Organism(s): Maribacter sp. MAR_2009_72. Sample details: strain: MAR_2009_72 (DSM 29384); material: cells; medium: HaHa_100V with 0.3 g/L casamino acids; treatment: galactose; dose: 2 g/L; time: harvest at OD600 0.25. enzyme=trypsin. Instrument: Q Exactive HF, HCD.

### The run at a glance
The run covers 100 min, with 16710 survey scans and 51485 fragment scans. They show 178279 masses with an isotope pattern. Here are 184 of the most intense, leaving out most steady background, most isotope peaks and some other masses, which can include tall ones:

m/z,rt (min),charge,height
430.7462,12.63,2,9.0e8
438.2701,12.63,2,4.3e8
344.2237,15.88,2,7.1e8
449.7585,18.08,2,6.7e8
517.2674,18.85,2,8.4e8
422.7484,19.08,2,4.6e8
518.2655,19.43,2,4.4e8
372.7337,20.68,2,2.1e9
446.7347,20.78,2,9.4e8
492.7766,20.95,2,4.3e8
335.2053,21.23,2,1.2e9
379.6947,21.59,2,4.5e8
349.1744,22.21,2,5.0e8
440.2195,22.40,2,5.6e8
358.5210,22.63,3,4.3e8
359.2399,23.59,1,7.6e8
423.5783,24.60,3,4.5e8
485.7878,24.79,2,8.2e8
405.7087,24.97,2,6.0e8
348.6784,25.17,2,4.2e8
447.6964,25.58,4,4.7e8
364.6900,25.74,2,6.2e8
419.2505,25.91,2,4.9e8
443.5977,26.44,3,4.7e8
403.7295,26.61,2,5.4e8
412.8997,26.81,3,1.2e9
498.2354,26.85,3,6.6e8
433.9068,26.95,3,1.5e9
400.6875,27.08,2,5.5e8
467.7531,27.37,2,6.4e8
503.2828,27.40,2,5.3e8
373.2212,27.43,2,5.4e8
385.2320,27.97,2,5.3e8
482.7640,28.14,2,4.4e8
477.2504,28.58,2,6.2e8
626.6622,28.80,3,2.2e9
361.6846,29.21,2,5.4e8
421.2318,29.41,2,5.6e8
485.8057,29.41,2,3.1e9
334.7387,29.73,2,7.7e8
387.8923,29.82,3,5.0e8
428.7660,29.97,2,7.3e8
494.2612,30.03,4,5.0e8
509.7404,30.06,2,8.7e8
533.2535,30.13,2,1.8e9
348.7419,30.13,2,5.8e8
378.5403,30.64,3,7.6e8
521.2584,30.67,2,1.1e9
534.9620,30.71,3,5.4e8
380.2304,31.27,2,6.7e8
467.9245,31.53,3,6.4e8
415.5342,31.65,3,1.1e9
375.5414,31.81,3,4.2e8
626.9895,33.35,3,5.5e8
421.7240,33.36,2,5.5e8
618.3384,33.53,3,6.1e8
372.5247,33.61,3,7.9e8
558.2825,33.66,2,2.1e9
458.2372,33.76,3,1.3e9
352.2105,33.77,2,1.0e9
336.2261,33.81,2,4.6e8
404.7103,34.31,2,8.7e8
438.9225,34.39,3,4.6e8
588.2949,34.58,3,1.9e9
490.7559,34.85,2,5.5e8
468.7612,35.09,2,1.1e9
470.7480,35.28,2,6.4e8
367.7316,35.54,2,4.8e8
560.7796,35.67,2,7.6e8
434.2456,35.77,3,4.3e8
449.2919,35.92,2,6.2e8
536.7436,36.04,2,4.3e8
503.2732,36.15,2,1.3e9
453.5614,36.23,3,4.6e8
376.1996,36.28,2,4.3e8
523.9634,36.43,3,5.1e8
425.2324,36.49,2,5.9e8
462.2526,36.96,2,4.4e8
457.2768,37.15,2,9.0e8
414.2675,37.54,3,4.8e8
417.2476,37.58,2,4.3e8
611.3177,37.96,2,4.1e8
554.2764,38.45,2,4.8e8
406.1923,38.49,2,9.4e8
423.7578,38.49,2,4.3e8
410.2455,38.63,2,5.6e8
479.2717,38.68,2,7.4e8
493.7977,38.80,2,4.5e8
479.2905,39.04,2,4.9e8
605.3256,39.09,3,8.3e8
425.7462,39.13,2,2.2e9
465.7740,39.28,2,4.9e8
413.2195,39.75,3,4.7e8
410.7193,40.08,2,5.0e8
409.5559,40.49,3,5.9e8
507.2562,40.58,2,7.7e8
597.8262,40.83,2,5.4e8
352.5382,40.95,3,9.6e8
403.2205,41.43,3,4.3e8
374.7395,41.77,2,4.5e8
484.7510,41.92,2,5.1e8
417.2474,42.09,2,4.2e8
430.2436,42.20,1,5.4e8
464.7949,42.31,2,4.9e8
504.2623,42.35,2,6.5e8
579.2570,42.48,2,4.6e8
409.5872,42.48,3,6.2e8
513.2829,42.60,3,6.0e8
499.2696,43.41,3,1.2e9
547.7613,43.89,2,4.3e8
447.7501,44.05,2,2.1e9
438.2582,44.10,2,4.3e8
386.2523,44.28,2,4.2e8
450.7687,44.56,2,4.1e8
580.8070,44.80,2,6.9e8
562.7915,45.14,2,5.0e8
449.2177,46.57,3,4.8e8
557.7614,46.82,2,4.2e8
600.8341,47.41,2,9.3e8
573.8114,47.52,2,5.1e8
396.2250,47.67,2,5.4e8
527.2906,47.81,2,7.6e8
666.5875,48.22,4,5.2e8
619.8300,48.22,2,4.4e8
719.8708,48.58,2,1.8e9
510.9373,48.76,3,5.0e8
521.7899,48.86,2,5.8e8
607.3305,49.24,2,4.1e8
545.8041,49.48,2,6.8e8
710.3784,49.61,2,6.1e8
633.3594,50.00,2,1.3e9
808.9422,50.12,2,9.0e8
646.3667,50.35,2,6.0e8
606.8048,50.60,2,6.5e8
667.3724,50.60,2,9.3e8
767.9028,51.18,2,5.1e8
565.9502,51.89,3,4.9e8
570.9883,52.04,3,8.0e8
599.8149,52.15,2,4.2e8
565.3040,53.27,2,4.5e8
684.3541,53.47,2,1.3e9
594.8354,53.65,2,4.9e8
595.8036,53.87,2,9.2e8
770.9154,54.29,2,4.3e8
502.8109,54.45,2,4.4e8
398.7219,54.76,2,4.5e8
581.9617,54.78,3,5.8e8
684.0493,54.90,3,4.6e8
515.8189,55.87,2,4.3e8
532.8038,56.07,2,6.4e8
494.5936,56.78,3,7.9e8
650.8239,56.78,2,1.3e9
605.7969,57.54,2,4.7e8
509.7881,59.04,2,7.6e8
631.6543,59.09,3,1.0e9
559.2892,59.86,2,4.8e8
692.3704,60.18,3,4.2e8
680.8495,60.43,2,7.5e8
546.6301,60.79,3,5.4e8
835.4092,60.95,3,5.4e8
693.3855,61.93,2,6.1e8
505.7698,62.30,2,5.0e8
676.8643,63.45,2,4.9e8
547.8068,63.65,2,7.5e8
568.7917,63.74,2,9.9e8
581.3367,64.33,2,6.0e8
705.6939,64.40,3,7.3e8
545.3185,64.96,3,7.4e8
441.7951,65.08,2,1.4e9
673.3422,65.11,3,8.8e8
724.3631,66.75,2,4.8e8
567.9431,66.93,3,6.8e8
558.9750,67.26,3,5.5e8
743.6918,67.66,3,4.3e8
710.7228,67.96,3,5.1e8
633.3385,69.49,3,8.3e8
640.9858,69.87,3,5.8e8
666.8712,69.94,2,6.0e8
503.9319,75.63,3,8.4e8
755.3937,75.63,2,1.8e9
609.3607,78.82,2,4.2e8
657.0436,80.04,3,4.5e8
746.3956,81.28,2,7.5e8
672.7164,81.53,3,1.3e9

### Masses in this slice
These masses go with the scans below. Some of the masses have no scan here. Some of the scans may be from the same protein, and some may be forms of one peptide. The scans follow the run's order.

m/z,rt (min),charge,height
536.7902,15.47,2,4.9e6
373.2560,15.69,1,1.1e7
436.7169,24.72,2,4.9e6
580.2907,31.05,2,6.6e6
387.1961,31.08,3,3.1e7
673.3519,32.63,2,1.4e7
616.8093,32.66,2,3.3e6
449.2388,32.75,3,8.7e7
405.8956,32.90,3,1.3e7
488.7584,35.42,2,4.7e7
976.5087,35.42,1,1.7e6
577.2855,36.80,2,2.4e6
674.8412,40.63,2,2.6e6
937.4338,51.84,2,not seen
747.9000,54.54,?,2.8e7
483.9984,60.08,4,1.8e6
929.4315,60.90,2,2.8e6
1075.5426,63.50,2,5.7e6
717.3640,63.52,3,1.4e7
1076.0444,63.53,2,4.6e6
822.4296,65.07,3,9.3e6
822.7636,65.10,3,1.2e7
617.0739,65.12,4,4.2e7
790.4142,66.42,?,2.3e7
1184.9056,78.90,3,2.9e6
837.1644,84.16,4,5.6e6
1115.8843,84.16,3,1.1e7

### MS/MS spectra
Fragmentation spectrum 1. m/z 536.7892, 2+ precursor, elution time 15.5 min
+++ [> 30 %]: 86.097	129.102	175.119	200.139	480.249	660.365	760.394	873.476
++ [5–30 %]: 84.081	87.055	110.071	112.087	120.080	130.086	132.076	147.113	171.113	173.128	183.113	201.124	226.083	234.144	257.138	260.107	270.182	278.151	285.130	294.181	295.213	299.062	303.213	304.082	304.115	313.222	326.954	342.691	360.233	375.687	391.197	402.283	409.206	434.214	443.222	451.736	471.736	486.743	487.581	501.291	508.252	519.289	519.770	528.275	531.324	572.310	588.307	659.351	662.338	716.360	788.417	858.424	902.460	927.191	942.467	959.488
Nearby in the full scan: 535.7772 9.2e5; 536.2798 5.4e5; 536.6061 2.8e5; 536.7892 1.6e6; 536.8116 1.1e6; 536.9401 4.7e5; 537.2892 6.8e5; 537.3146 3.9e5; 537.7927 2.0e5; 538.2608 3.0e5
Top hit: LGNQEEVKR (confidence 99%)
Assigned peaks: 175.119: y1; 303.213: y2; 402.283: y3; 531.324: y4; 660.365: y5; 788.417: y6; 902.460: y7; 451.736: y7^2; 959.488: y8; 480.249: y8^2; 171.113: b2; 443.222: y7-NH3^2; 942.467: y8-NH3; 471.736: y8-NH3^2; 528.275: p-NH3^2; 84.081: K-NH3 immonium; 86.097: L/I immonium; 87.055: N immonium; 112.087: R-NH3 immonium

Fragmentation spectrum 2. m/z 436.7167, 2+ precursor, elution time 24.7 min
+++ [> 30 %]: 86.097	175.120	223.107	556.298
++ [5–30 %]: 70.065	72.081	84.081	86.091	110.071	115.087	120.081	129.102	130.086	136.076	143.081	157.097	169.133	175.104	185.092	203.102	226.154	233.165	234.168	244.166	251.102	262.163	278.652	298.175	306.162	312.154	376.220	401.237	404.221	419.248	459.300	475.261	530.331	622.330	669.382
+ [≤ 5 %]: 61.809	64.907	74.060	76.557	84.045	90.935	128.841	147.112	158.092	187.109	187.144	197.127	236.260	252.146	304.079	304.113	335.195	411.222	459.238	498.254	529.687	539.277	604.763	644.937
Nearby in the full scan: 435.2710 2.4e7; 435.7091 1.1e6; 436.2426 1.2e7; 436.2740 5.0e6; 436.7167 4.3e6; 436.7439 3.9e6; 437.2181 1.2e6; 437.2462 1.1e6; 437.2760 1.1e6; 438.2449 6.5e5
Top hit: SYFAQTR (confidence 45%); something unlisted (confidence 55%)
Assigned peaks: 175.120: y1; 404.221: y3; 475.261: y4; 622.330: y5; 251.102: b2; 158.092: y1-NH3; 223.107: a2; 74.060: T immonium; 84.045: Q-NH3 immonium; 120.081: F immonium; 136.076: Y immonium

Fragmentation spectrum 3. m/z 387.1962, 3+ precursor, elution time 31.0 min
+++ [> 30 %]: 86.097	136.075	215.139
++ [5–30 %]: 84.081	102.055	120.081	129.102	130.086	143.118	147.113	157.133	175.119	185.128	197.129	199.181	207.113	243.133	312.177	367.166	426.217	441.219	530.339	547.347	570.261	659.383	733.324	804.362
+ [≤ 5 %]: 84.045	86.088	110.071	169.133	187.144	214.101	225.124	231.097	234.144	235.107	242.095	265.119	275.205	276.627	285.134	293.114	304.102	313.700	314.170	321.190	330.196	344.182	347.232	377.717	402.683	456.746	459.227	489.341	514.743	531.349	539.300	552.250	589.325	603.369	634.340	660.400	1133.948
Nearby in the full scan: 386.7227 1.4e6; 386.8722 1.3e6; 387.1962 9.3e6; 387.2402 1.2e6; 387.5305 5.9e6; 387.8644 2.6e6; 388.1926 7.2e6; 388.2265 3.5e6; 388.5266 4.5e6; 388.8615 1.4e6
Top hit: IELAYEEHR (confidence 99%)
Assigned peaks: 175.119: y1; 312.177: y2; 441.219: y3; 570.261: y4; 733.324: y5; 367.166: y5^2; 804.362: y6; 402.683: y6^2; 459.227: y7^2; 243.133: b2; 552.250: y4-H2O; 276.627: y4-H2O^2; 514.743: y8-H2O^2; 225.124: b2-H2O; 215.139: a2; 157.133: int LA-CO; 185.128: int LA; 207.113: int AY-CO; 235.107: int AY; 265.119: int YE-CO; 293.114: int YE; 314.170: int ELA; 84.045: E-H2O immonium; 86.097: L/I immonium; 102.055: E immonium; 110.071: H immonium; 136.075: Y immonium

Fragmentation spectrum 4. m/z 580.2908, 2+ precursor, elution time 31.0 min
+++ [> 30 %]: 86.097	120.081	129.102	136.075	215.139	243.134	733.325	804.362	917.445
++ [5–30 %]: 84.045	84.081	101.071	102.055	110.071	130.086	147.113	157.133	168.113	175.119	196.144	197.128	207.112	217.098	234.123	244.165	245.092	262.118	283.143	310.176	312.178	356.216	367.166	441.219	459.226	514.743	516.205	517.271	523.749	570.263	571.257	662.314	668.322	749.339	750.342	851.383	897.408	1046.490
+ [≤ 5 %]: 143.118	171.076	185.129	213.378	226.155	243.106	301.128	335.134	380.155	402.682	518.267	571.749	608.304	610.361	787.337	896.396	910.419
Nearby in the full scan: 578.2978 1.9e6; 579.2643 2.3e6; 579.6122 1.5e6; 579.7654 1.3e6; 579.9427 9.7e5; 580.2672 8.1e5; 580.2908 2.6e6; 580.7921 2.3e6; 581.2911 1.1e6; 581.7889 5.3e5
Same neutral mass as scan 3, at another charge and at about the same time. Recurring here: scan 3's y2, y3, y4, y5, y5^2, y6, y6^2 and y7^2.
Top hit: IELAYEEHR (confidence 99%)
Assigned peaks: 175.119: y1; 312.178: y2; 441.219: y3; 570.263: y4; 733.325: y5; 367.166: y5^2; 804.362: y6; 402.682: y6^2; 917.445: y7; 459.226: y7^2; 1046.490: y8; 523.749: y8^2; 243.134: b2; 356.216: b3; 787.337: y6-NH3; 514.743: y8-H2O^2; 215.139: a2; 157.133: int LA-CO; 185.129: int LA; 84.045: E-H2O immonium; 86.097: L/I immonium; 102.055: E immonium; 110.071: H immonium; 136.075: Y immonium

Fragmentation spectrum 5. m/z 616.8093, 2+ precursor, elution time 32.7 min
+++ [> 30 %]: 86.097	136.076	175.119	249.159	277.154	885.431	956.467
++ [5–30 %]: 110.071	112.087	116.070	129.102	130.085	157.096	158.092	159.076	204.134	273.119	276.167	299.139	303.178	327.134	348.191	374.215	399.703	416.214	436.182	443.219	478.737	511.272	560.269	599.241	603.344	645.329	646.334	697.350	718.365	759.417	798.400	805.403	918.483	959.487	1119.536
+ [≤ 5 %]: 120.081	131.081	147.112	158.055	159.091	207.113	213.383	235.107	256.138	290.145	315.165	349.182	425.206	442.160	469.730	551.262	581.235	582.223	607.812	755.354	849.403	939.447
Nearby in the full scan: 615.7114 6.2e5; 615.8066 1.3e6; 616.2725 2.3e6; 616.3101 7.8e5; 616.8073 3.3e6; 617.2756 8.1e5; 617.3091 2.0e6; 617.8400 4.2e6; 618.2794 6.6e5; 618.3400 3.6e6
Top hit: LYASTWHAQR (confidence 99%)
Protein: Sortilin, neurotensin receptor 3 (SAMN05192545_3238, A0ABY0UW89, Maribacter dokdonensis)
Assigned peaks: 175.119: y1; 303.178: y2; 374.215: y3; 511.272: y4; 697.350: y5; 349.182: y5^2; 798.400: y6; 399.703: y6^2; 885.431: y7; 443.219: y7^2; 956.467: y8; 478.737: y8^2; 1119.536: y9; 560.269: y9^2; 277.154: b2; 348.191: b3; 158.092: y1-NH3; 939.447: y8-NH3; 469.730: y8-H2O^2; 551.262: y9-H2O^2; 249.159: a2; 607.812: p-H2O^2; 131.081: int AS-CO; 159.076: int AS; 207.113: int YA-CO; 235.107: int YA; 86.097: L/I immonium; 110.071: H immonium; 112.087: R-NH3 immonium; 136.076: Y immonium; 159.091: W immonium

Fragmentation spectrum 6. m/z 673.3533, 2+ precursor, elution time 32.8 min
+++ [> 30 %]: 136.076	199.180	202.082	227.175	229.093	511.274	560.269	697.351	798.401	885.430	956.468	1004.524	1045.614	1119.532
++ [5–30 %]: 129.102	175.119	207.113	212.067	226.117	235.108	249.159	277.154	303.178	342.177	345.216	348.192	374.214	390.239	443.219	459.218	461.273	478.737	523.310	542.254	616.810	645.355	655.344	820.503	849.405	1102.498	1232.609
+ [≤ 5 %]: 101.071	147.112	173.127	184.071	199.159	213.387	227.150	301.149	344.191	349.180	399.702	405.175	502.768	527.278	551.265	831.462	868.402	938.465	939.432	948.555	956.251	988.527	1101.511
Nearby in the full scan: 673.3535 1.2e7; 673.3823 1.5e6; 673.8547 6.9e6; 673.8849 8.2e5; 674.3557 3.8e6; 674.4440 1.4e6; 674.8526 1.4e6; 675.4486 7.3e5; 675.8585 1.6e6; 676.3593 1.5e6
Compared with scan 5, the neutral mass is about 113.09 Da heavier. Shared peaks include scan 5's y6, y6^2, y7, y7^2, y8, y8^2, y9 and y9^2. Shifted by that mass: that scan's b2 to 390.239 (b3 here), b3 to 461.273 (b4 here).
Top hit: ILYASTWHAQR (confidence 99%)
Protein: Sortilin, neurotensin receptor 3 (SAMN05192545_3238, A0ABY0UW89, Maribacter dokdonensis)
Assigned peaks: 175.119: y1; 303.178: y2; 374.214: y3; 511.274: y4; 697.351: y5; 349.180: y5^2; 798.401: y6; 399.702: y6^2; 885.430: y7; 443.219: y7^2; 956.468: y8; 478.737: y8^2; 1119.532: y9; 560.269: y9^2; 1232.609: y10; 616.810: y10^2; 227.175: b2; 390.239: b3; 461.273: b4; 868.402: y7-NH3; 938.465: y8-H2O; 1101.511: y9-H2O; 1102.498: y9-NH3; 551.265: y9-H2O^2; 199.180: a2; 207.113: int YA-CO; 235.108: int YA; 249.159: int LY-CO; 277.154: int LY; 348.192: int LYA; 101.071: Q immonium; 136.076: Y immonium
Further peaks fit a co-eluting peptide: SNVPQYQLLKR/2 at m/z 673.38, with 202.082: b2; 301.149: b3; 820.503: y6; 948.555: y7; 1045.614: y8

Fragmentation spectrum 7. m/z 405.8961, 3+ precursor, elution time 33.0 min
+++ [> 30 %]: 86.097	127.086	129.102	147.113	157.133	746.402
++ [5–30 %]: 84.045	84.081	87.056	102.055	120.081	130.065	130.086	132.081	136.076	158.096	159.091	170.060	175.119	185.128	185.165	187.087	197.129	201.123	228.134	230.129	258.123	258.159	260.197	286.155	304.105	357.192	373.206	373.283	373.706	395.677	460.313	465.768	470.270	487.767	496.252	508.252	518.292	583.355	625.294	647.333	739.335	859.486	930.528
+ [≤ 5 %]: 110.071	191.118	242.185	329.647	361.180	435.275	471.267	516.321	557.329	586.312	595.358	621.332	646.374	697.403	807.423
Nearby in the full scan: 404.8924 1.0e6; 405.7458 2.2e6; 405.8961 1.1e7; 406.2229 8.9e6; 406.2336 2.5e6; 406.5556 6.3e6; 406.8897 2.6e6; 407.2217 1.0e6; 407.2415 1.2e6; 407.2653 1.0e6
Top hit: VWAIVENKEK (confidence 99%)
Protein: a variant or close relative of Sortilin, neurotensin receptor 3 (SAMN05192545_3238, A0ABY0UW89, Maribacter dokdonensis)
Assigned peaks: 147.113: y1; 518.292: y4; 647.333: y5; 746.402: y6; 373.706: y6^2; 859.486: y7; 930.528: y8; 465.768: y8^2; 286.155: b2; 357.192: b3; 470.270: b4; 129.102: y1-H2O; 130.086: y1-NH3; 258.159: a2; 84.045: E-H2O immonium; 84.081: K-NH3 immonium; 86.097: L/I immonium; 87.056: N immonium; 102.055: E immonium; 159.091: W immonium

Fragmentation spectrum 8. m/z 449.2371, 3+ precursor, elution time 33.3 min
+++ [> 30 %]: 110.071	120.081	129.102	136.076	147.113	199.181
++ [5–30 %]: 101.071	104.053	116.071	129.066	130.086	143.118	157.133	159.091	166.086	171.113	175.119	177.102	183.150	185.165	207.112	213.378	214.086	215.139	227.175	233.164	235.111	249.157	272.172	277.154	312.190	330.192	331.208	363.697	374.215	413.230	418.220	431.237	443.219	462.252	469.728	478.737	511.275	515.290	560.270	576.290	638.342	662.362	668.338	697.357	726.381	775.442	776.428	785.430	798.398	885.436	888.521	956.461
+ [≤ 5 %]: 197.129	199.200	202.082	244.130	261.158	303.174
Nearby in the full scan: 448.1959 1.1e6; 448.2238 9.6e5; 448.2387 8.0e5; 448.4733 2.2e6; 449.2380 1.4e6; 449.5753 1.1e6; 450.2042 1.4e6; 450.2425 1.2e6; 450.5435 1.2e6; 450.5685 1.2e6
The same neutral mass as scan 6, in a different charge state. Recurring here: that scan's y4, y5, y6, y7, y7^2, y8, y8^2 and y9^2.
Top hit: ILYASTWHAQR (confidence 99%)
Protein: Sortilin, neurotensin receptor 3 (SAMN05192545_3238, A0ABY0UW89, Maribacter dokdonensis)
Assigned peaks: 175.119: y1; 303.174: y2; 374.215: y3; 511.275: y4; 697.357: y5; 798.398: y6; 885.436: y7; 443.219: y7^2; 956.461: y8; 478.737: y8^2; 560.270: y9^2; 227.175: b2; 469.728: y8-H2O^2; 199.181: a2; 101.071: Q immonium; 110.071: H immonium; 136.076: Y immonium; 159.091: W immonium

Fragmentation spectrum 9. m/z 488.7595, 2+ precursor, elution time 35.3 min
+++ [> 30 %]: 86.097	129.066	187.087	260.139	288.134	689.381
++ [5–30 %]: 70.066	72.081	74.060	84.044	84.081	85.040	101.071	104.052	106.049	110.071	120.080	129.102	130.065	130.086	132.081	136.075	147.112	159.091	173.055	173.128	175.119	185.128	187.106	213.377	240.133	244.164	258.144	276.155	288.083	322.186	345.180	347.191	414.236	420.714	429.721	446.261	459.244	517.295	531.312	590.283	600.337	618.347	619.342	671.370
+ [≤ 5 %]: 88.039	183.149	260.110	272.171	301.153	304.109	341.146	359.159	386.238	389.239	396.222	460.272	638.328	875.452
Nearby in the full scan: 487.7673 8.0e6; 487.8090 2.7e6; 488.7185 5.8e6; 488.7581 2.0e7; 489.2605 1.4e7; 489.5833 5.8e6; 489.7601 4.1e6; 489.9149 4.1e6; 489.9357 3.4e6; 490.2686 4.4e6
Top hit: TWATAGLEK (confidence 99%)
Protein: Sortilin, neurotensin receptor 3 (SAMN05192545_3238, A0ABY0UW89, Maribacter dokdonensis)
Assigned peaks: 147.112: y1; 276.155: y2; 389.239: y3; 446.261: y4; 517.295: y5; 618.347: y6; 689.381: y7; 875.452: y8; 288.134: b2; 129.102: y1-H2O; 130.086: y1-NH3; 258.144: y2-H2O; 600.337: y6-H2O; 671.370: y7-H2O; 429.721: y8-NH3^2; 74.060: a1; 260.139: a2; 101.071: int AG-CO; 129.066: int AG; 84.044: E-H2O immonium; 84.081: K-NH3 immonium; 86.097: L/I immonium; 159.091: W immonium

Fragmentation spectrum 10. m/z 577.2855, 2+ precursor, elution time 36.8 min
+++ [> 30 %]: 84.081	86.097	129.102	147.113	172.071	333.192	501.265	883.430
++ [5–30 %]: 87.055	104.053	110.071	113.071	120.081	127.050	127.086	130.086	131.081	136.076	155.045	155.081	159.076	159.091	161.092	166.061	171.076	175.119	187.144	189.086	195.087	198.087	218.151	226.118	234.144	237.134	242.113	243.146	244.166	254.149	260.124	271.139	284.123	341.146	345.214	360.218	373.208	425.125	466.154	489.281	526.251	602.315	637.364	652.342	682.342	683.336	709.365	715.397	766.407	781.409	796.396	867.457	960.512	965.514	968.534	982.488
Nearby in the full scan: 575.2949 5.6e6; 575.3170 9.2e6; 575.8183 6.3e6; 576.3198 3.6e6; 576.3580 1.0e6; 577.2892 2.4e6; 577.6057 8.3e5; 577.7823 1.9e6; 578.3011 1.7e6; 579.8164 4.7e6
Top hit: GNVSSGYGVWK (confidence 99%)
Protein: Sortilin, neurotensin receptor 3 (SAMN05192545_3238, A0ABY0UW89, Maribacter dokdonensis)
Assigned peaks: 147.113: y1; 333.192: y2; 489.281: y4; 652.342: y5; 709.365: y6; 796.396: y7; 883.430: y8; 982.488: y9; 172.071: b2; 271.139: b3; 129.102: y1-H2O; 130.086: y1-NH3; 155.045: b2-NH3; 341.146: b4-NH3; 243.146: a3; 84.081: K-NH3 immonium; 87.055: N immonium; 136.076: Y immonium; 159.091: W immonium

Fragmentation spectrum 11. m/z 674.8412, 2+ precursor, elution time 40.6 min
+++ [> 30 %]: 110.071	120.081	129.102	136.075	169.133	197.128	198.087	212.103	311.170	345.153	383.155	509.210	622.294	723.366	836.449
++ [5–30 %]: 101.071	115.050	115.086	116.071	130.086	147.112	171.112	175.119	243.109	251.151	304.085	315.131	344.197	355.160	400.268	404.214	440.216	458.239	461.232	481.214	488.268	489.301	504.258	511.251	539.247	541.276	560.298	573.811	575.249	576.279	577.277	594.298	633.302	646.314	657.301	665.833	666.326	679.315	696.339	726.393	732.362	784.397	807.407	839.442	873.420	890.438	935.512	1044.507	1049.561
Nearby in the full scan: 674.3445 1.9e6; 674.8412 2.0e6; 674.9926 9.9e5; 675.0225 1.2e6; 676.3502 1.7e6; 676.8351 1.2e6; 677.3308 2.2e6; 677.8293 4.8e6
Top hit: SDPNVIYVGGGE[Methyl]K (confidence 85%); something unlisted (confidence 15%)
Protein: Sortilin, neurotensin receptor 3 (SAMN05192545_3238, A0ABY0UW89, Maribacter dokdonensis)
Assigned peaks: 147.112: y1; 404.214: y4; 461.232: y5; 560.298: y6; 723.366: y7; 836.449: y8; 935.512: y9; 1049.561: y10; 573.811: y11^2; 129.102: y1-H2O; 130.086: y1-NH3; 665.833: p-H2O^2; 666.326: p-NH3^2; 311.170: int PNV; 315.131: int GGGE[Methyl]; 136.075: Y immonium

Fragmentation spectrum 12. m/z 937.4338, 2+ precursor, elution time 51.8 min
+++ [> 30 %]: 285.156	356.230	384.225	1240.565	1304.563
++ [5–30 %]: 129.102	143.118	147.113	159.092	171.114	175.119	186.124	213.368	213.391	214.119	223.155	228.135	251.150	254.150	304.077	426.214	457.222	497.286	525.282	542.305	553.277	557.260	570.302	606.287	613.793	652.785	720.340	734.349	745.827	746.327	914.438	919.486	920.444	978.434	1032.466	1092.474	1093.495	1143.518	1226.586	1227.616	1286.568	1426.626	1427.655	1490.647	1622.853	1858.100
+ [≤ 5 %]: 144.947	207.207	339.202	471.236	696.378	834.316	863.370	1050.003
Top hit: GINVWPDNPM[Oxidation]GAGAEAMK (confidence 99%)
Protein: a variant or close relative of Sortilin, neurotensin receptor 3 (SAMN05192545_3238, A0ABY0UW89, Maribacter dokdonensis)
Assigned peaks: 147.113: y1; 606.287: y6; 734.349: y8; 978.434: y10; 1092.474: y11; 1304.563: y13; 652.785: y13^2; 1490.647: y14; 745.827: y14^2; 171.114: b2; 285.156: b3; 384.225: b4; 570.302: b5; 129.102: y1-H2O; 863.370: y9-H2O; 914.438: y10-CH4SO; 1143.518: y12-CH4SO; 1240.565: y13-CH4SO; 1286.568: y13-H2O; 553.277: b5-NH3; 143.118: a2; 356.230: a4; 542.305: a5; 186.124: int NV-CO; 214.119: int NV; 228.135: int IN; 159.092: W immonium; 746.327: y14^2+i

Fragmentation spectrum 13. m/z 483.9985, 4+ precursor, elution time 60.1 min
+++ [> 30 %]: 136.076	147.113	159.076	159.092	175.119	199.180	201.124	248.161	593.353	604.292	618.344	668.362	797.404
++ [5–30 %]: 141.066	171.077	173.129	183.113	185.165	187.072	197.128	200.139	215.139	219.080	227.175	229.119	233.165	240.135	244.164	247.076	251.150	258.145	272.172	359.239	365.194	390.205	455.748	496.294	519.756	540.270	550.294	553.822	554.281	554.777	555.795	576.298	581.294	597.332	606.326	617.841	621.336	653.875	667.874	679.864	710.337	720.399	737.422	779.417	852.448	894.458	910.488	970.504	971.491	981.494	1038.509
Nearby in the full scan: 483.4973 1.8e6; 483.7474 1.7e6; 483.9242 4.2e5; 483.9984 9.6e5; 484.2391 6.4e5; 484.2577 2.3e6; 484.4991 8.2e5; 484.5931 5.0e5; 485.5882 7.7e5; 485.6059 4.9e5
Top hit: DAEEKFTSLLEKYETK selected as M+2 (confidence 99%)
Assigned peaks: 147.113: y1; 248.161: y2; 540.270: y4; 668.362: y5; 797.404: y6; 910.488: y7; 455.748: y7^2; 606.326: y10^2; 679.864: y11^2; 187.072: b2; 159.076: a2; 136.076: Y immonium

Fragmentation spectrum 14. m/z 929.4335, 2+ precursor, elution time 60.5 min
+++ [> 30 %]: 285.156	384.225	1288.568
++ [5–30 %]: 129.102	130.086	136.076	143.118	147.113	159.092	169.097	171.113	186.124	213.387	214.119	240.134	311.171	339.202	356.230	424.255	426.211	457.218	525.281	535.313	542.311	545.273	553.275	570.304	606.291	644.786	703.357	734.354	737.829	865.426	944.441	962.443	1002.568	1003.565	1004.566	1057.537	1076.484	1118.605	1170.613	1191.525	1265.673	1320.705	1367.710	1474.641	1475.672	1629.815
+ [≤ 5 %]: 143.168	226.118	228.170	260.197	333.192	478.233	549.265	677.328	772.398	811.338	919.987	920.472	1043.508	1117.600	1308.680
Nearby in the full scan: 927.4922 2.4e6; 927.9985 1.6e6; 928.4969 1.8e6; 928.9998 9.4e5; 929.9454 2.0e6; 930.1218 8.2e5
Compared with scan 12, this peptide measures about 16.00 Da lighter. Shared peaks include scan 12's b2, b3, b4, b5, y1, y6 and y8. Shifted by that mass, divided by the ion's charge: that scan's y10 to 962.443, y11 to 1076.484, y13 to 1288.568, y13^2 to 644.786, y14 to 1474.641.
Top hit: GINVWPDNPMGAGAEAMK (confidence 99%)
Protein: a variant or close relative of Sortilin, neurotensin receptor 3 (SAMN05192545_3238, A0ABY0UW89, Maribacter dokdonensis)
Assigned peaks: 147.113: y1; 478.233: y4; 549.265: y5; 606.291: y6; 677.328: y7; 734.354: y8; 962.443: y10; 1076.484: y11; 1191.525: y12; 1288.568: y13; 644.786: y13^2; 1474.641: y14; 737.829: y14^2; 171.113: b2; 285.156: b3; 384.225: b4; 570.304: b5; 129.102: y1-H2O; 130.086: y1-NH3; 944.441: y10-H2O; 553.275: b5-NH3; 143.118: a2; 356.230: a4; 542.311: a5; 186.124: int NV-CO; 214.119: int NV; 159.092: W immonium
Further peaks fit a co-eluting peptide: TESNQEILGDINPDWK/2 at m/z 929.94, with 333.192: y2; 545.273: y4; 772.398: y6; 1057.537: y9; 1170.613: y10

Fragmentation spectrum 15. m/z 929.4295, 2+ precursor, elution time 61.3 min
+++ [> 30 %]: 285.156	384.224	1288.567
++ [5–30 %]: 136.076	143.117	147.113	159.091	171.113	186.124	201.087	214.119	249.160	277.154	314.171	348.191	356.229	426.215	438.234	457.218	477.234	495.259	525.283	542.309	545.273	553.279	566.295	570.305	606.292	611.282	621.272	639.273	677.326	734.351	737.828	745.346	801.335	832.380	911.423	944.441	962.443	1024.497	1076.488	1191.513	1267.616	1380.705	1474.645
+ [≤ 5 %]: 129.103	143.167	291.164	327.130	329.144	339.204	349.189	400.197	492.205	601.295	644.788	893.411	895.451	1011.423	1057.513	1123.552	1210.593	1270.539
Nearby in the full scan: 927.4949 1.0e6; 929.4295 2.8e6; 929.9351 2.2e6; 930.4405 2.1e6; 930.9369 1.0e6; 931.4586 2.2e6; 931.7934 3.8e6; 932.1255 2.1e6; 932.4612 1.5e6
The same precursor as scan 14. The peaks in common include that scan's y8, y10, y11, y12, y13, y13^2, y14 and y14^2.
Top hit: GINVWPDNPMGAGAEAMK (confidence 90%)
Protein: a variant or close relative of Sortilin, neurotensin receptor 3 (SAMN05192545_3238, A0ABY0UW89, Maribacter dokdonensis)
Assigned peaks: 147.113: y1; 349.189: y3; 606.292: y6; 677.326: y7; 734.351: y8; 962.443: y10; 1076.488: y11; 1191.513: y12; 1288.567: y13; 644.788: y13^2; 1474.645: y14; 737.828: y14^2; 171.113: b2; 285.156: b3; 384.224: b4; 570.305: b5; 129.103: y1-H2O; 944.441: y10-H2O; 553.279: b5-NH3; 143.117: a2; 356.229: a4; 542.309: a5; 186.124: int NV-CO; 201.087: int AE; 214.119: int NV; 327.130: int PDN; 329.144: int AGAE; 400.197: int NVW; 159.091: W immonium
Further peaks fit a co-eluting peptide: YLAEIGSVEETVAGQYK/2 at m/z 928.97, with 277.154: b2; 348.191: b3; 438.234: y3; 477.234: b4; 495.259: y4; 566.295: y5; 895.451: y8; 1024.497: y9; 1210.593: y11; 1267.616: y12; 1380.705: y13

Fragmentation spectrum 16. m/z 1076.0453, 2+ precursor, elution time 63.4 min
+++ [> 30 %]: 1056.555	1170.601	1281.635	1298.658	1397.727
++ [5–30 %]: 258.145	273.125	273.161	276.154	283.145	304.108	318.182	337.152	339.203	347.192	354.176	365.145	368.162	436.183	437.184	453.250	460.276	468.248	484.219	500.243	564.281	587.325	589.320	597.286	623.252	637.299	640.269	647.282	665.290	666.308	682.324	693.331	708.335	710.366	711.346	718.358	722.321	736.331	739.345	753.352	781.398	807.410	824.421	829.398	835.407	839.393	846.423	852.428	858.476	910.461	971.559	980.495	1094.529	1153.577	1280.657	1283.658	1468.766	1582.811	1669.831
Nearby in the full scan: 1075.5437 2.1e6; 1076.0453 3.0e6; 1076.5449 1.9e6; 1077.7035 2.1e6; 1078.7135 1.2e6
Top hit: IGFYSNAVQNPLQEELAEK selected as M+1 (confidence 99%)
Protein: Aspartate aminotransferase family protein (CJ263_10520, A0A223V701, Maribacter cobaltidurans)
Assigned peaks: 276.154: y2; 347.192: y3; 460.276: y4; 589.320: y5; 718.358: y6; 846.423: y7; 1056.555: y9; 1170.601: y10; 1298.658: y11; 1397.727: y12; 1468.766: y13; 1582.811: y14; 1669.831: y15; 318.182: b3; 682.324: b6; 753.352: b7; 852.428: b8; 980.495: b9; 1094.529: b10; 258.145: y2-H2O; 829.398: y7-NH3; 1153.577: y10-NH3; 1280.657: y11-H2O; 1281.635: y11-NH3; 665.290: b6-NH3; 736.331: b7-NH3; 339.203: int PLQ; 365.145: int YSN; 368.162: int GFY; 436.183: int YSNA; 468.248: int PLQE; 597.286: int PLQEE

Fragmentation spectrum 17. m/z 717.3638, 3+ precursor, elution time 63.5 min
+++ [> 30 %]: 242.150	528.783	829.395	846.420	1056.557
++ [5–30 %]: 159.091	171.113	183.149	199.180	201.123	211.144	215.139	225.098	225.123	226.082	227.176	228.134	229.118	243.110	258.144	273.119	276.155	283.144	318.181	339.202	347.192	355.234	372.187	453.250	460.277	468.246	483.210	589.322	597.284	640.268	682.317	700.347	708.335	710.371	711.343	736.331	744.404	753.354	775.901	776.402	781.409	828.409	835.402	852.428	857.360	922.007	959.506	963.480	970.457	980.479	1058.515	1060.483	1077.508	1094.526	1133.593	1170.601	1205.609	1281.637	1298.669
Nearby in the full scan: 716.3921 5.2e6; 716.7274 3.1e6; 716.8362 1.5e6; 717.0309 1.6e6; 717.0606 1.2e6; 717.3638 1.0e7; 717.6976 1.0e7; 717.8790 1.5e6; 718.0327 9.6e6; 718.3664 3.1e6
Top hit: IGFYSNAVQNPLQEELAEK (confidence 99%)
Protein: Aspartate aminotransferase family protein (CJ263_10520, A0A223V701, Maribacter cobaltidurans)
Assigned peaks: 276.155: y2; 347.192: y3; 460.277: y4; 589.322: y5; 846.420: y7; 959.506: y8; 1056.557: y9; 528.783: y9^2; 1170.601: y10; 1298.669: y11; 171.113: b2; 318.181: b3; 682.317: b6; 753.354: b7; 852.428: b8; 980.479: b9; 1094.526: b10; 258.144: y2-H2O; 700.347: y6-H2O; 828.409: y7-H2O; 829.395: y7-NH3; 1281.637: y11-NH3; 736.331: b7-NH3; 835.402: b8-NH3; 1077.508: b10-NH3; 183.149: int PL-CO; 211.144: int PL; 228.134: int VQ; 242.150: int LQ; 243.110: int QN; 273.119: int SNA; 339.202: int PLQ; 372.187: int SNAV; 468.246: int PLQE; 597.284: int PLQEE; 710.371: int PLQEEL

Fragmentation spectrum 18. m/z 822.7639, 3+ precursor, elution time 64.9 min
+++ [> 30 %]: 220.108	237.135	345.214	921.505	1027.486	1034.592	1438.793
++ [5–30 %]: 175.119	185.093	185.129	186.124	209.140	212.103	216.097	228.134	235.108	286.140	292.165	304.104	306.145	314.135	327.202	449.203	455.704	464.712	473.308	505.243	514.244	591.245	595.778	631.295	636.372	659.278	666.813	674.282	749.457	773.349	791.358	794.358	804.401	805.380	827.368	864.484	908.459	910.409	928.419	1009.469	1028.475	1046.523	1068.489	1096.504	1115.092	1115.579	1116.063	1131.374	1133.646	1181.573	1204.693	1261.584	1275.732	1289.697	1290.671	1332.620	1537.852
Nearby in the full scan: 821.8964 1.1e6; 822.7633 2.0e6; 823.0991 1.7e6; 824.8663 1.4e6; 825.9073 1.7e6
Top hit: VHPTDYNTVYAAVLGDIYKPTK selected as M+1 (confidence 99%)
Protein: Sortilin, neurotensin receptor 3 (SAMN05192545_3238, A0ABY0UW89, Maribacter dokdonensis)
Assigned peaks: 345.214: y3; 473.308: y4; 636.372: y5; 749.457: y6; 864.484: y7; 921.505: y8; 1034.592: y9; 1204.693: y11; 1275.732: y12; 1438.793: y13; 1537.852: y14; 237.135: b2; 827.368: b7; 928.419: b8; 464.712: b8^2; 1027.486: b9; 514.244: b9^2; 595.778: b10^2; 1261.584: b11; 631.295: b11^2; 1332.620: b12; 666.813: b12^2; 327.202: y3-H2O; 910.409: b8-H2O; 455.704: b8-H2O^2; 1009.469: b9-H2O; 505.243: b9-H2O^2; 209.140: a2; 216.097: int NT; 235.108: int YA; 286.140: int LGD; 292.165: int YK; 306.145: int YAA; 314.135: int PTD; 449.203: int GDIY; 591.245: int PTDYN

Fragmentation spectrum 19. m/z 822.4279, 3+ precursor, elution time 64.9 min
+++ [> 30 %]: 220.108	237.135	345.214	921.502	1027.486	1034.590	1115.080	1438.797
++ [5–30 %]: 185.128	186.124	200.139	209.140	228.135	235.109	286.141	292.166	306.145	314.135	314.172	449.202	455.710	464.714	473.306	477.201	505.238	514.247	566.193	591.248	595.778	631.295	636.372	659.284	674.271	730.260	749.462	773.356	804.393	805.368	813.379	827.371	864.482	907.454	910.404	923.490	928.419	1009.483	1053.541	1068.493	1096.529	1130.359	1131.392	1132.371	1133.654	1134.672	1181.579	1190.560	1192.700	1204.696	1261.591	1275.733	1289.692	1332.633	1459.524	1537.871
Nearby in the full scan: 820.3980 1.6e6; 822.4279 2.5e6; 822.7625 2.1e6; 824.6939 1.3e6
Top hit: VHPTDYNTVYAAVLGDIYKPTK (confidence 99%)
Protein: Sortilin, neurotensin receptor 3 (SAMN05192545_3238, A0ABY0UW89, Maribacter dokdonensis)
Assigned peaks: 345.214: y3; 473.306: y4; 636.372: y5; 749.462: y6; 864.482: y7; 921.502: y8; 1034.590: y9; 1133.654: y10; 1204.696: y11; 1275.733: y12; 1438.797: y13; 1537.871: y14; 1115.080: y20^2; 237.135: b2; 827.371: b7; 928.419: b8; 464.714: b8^2; 1027.486: b9; 514.247: b9^2; 1190.560: b10; 595.778: b10^2; 1261.591: b11; 631.295: b11^2; 1332.633: b12; 910.404: b8-H2O; 455.710: b8-H2O^2; 1009.483: b9-H2O; 505.238: b9-H2O^2; 209.140: a2; 235.109: int YA; 286.141: int LGD; 292.166: int YK; 306.145: int YAA; 314.135: int PTD; 449.202: int GDIY; 477.201: int PTDY

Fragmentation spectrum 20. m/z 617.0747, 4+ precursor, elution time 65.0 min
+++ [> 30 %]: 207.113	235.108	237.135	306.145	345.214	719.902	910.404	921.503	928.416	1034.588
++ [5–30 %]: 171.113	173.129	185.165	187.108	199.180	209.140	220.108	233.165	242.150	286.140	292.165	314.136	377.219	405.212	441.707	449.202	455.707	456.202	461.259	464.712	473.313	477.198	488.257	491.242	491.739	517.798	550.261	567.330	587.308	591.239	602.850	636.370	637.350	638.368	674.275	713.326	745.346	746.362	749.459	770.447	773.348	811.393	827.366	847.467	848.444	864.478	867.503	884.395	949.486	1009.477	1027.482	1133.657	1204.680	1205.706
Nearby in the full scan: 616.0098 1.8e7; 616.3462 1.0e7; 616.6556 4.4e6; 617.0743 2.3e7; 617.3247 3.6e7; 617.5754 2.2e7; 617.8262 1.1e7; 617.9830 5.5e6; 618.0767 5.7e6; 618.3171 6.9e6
Same neutral mass as scan 19, in a different charge state and at about the same time. Recurring here: that scan's y3, y4, y5, y6, y7, y8, y9 and y10.
Top hit: VHPTDYNTVYAAVLGDIYKPTK (confidence 99%)
Protein: Sortilin, neurotensin receptor 3 (SAMN05192545_3238, A0ABY0UW89, Maribacter dokdonensis)
Assigned peaks: 345.214: y3; 473.313: y4; 636.370: y5; 749.459: y6; 864.478: y7; 921.503: y8; 461.259: y8^2; 1034.588: y9; 517.798: y9^2; 1133.657: y10; 567.330: y10^2; 602.850: y11^2; 638.368: y12^2; 719.902: y13^2; 237.135: b2; 550.261: b5; 713.326: b6; 827.366: b7; 928.416: b8; 464.712: b8^2; 1027.482: b9; 910.404: b8-H2O; 455.707: b8-H2O^2; 456.202: b8-NH3^2; 1009.477: b9-H2O; 209.140: a2; 171.113: int AV; 207.113: int YA-CO; 235.108: int YA; 242.150: int AAV; 286.140: int LGD; 292.165: int YK; 306.145: int YAA; 314.136: int PTD; 405.212: int VYAA; 449.202: int GDIY; 477.198: int PTDY; 591.239: int PTDYN

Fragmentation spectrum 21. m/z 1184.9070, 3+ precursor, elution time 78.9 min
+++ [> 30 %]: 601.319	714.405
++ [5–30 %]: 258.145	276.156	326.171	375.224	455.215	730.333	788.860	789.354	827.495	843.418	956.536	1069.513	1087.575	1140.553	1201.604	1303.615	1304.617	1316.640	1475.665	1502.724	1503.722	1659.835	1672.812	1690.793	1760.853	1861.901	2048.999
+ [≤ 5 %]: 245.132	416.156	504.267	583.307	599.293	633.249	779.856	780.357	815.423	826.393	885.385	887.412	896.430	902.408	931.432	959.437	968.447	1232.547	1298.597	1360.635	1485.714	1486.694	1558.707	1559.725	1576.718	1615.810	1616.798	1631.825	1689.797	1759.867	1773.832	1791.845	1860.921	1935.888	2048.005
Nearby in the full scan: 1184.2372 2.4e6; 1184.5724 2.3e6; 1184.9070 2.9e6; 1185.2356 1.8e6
Top hit: LMYANHLPEAYGDTLTSGIWDNMEILPEVEK selected as M+3 (confidence 99%)
Assigned peaks: 276.156: y2; 375.224: y3; 504.267: y4; 601.319: y5; 714.405: y6; 827.495: y7; 956.536: y8; 1087.575: y9; 1201.604: y10; 1316.640: y11; 1502.724: y12; 1615.810: y13; 1672.812: y14; 1759.867: y15; 1860.921: y16; 245.132: b2; 730.333: b6; 843.418: b7; 1069.513: b9; 1140.553: b10; 1303.615: b11; 1360.635: b12; 1475.665: b13; 1576.718: b14; 788.860: b14^2; 1689.797: b15; 2048.005: b19; 258.145: y2-H2O; 583.307: y5-H2O; 826.393: b7-NH3; 1558.707: b14-H2O; 779.856: b14-H2O^2; 780.357: b14-NH3^2; 1773.832: b16-NH3; 887.412: b16-NH3^2; 959.437: b18-NH3^2; 815.423: a7; 326.171: int PEV; 416.156: int WDN; 455.215: int PEVE; 633.249: int PEAYGD; 789.354: b14^2+i; 1304.617: b11+i; 1503.722: y12+i; 1690.793: b15+i; 2048.999: b19+i

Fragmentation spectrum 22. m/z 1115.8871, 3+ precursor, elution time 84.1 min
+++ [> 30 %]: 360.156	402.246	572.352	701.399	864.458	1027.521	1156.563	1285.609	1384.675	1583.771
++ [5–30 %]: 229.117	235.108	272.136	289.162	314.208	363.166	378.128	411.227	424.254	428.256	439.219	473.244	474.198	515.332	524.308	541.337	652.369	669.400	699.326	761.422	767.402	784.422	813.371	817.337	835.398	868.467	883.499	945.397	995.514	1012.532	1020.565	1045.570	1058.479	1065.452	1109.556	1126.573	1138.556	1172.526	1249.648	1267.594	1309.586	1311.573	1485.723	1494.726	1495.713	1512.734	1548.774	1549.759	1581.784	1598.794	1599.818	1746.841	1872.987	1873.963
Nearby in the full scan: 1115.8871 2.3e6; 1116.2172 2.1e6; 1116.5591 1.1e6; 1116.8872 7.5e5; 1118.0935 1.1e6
Top hit: TLVNLGADVENPFDIYAQVEEYYEGIINR selected as M+1 (confidence 99%)
Assigned peaks: 289.162: y2; 402.246: y3; 515.332: y4; 572.352: y5; 701.399: y6; 864.458: y7; 1027.521: y8; 1156.563: y9; 1285.609: y10; 1384.675: y11; 1512.734: y12; 1583.771: y13; 1746.841: y14; 314.208: b3; 541.337: b5; 669.400: b7; 784.422: b8; 1012.532: b10; 1126.573: b11; 1485.723: b14; 1598.794: b15; 272.136: y2-NH3; 1138.556: y9-H2O; 1267.594: y10-H2O; 1494.726: y12-H2O; 1495.713: y12-NH3; 411.227: b4-NH3; 524.308: b5-NH3; 652.369: b7-NH3; 767.402: b8-NH3; 995.514: b10-NH3; 1581.784: b15-NH3; 1109.556: p-H2O^3; 229.117: int VE; 235.108: int YA; 360.156: int PFD; 363.166: int YAQ; 473.244: int PFDI; 474.198: int NPFD

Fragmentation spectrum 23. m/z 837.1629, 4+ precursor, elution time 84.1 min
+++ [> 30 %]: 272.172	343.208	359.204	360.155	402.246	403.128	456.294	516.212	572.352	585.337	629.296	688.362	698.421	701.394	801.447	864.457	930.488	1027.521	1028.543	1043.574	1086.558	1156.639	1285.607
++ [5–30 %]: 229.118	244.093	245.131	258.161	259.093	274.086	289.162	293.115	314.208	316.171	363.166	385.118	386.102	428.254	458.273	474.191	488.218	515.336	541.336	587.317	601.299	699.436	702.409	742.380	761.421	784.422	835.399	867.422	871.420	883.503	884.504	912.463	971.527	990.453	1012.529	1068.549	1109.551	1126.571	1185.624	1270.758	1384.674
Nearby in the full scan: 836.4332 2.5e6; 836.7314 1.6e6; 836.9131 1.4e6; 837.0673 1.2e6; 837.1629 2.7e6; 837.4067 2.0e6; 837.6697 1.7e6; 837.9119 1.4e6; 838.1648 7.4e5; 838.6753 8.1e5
Top hit: TLVNLGADVENPFDIYAQVEEYYEGIINR selected as M+1 (confidence 95%)
Assigned peaks: 289.162: y2; 402.246: y3; 515.336: y4; 572.352: y5; 701.394: y6; 864.457: y7; 1027.521: y8; 1285.607: y10; 1384.674: y11; 314.208: b3; 428.254: b4; 541.336: b5; 784.422: b8; 1012.529: b10; 1126.571: b11; 1109.551: b11-NH3; 244.093: int GAD; 360.155: int PFD; 363.166: int YAQ; 488.218: int ENPF

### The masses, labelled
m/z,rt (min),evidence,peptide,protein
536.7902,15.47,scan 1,LGNQEEVKR,-
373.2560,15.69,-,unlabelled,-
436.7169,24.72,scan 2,SYFAQTR (only a guess),-
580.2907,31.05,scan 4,IELAYEEHR,-
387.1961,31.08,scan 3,IELAYEEHR,-
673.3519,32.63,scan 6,ILYASTWHAQR,"Sortilin, neurotensin receptor 3 (A0ABY0UW89)"
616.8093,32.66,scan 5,LYASTWHAQR,"Sortilin, neurotensin receptor 3 (A0ABY0UW89)"
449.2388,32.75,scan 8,ILYASTWHAQR,"Sortilin, neurotensin receptor 3 (A0ABY0UW89)"
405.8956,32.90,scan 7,VWAIVENKEK,"a variant or close relative of Sortilin, neurotensin receptor 3 (A0ABY0UW89)"
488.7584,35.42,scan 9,TWATAGLEK,"Sortilin, neurotensin receptor 3 (A0ABY0UW89)"
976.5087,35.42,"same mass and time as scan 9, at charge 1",TWATAGLEK,"Sortilin, neurotensin receptor 3 (A0ABY0UW89)"
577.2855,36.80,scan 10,GNVSSGYGVWK,"Sortilin, neurotensin receptor 3 (A0ABY0UW89)"
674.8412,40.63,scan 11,SDPNVIYVGGGE[Methyl]K,"Sortilin, neurotensin receptor 3 (A0ABY0UW89)"
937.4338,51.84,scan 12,GINVWPDNPM[Oxidation]GAGAEAMK,"a variant or close relative of Sortilin, neurotensin receptor 3 (A0ABY0UW89)"
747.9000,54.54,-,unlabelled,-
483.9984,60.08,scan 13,DAEEKFTSLLEKYETK selected as M+2,-
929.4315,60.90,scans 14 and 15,GINVWPDNPMGAGAEAMK,"a variant or close relative of Sortilin, neurotensin receptor 3 (A0ABY0UW89)"
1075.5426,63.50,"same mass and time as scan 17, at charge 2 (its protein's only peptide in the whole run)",IGFYSNAVQNPLQEELAEK,Aspartate aminotransferase family protein (A0A223V701) (rests on one peptide)
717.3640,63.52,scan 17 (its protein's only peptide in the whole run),IGFYSNAVQNPLQEELAEK,Aspartate aminotransferase family protein (A0A223V701) (rests on one peptide)
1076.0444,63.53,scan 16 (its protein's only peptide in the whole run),IGFYSNAVQNPLQEELAEK selected as M+1,Aspartate aminotransferase family protein (A0A223V701) (rests on one peptide)
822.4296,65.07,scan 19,VHPTDYNTVYAAVLGDIYKPTK,"Sortilin, neurotensin receptor 3 (A0ABY0UW89)"
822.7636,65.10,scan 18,VHPTDYNTVYAAVLGDIYKPTK selected as M+1,"Sortilin, neurotensin receptor 3 (A0ABY0UW89)"
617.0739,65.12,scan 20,VHPTDYNTVYAAVLGDIYKPTK,"Sortilin, neurotensin receptor 3 (A0ABY0UW89)"
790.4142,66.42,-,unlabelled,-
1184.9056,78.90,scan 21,LMYANHLPEAYGDTLTSGIWDNMEILPEVEK selected as M+3,-
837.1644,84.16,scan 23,TLVNLGADVENPFDIYAQVEEYYEGIINR selected as M+1,-
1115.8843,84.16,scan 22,TLVNLGADVENPFDIYAQVEEYYEGIINR selected as M+1,-

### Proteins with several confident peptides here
- Scans 5, 6, 7, 8, 9, 10, 11, 12, 14, 15, 18, 19 and 20: 8 peptides of Sortilin, neurotensin receptor 3 (SAMN05192545_3238, A0ABY0UW89, Maribacter dokdonensis) or of its close relatives.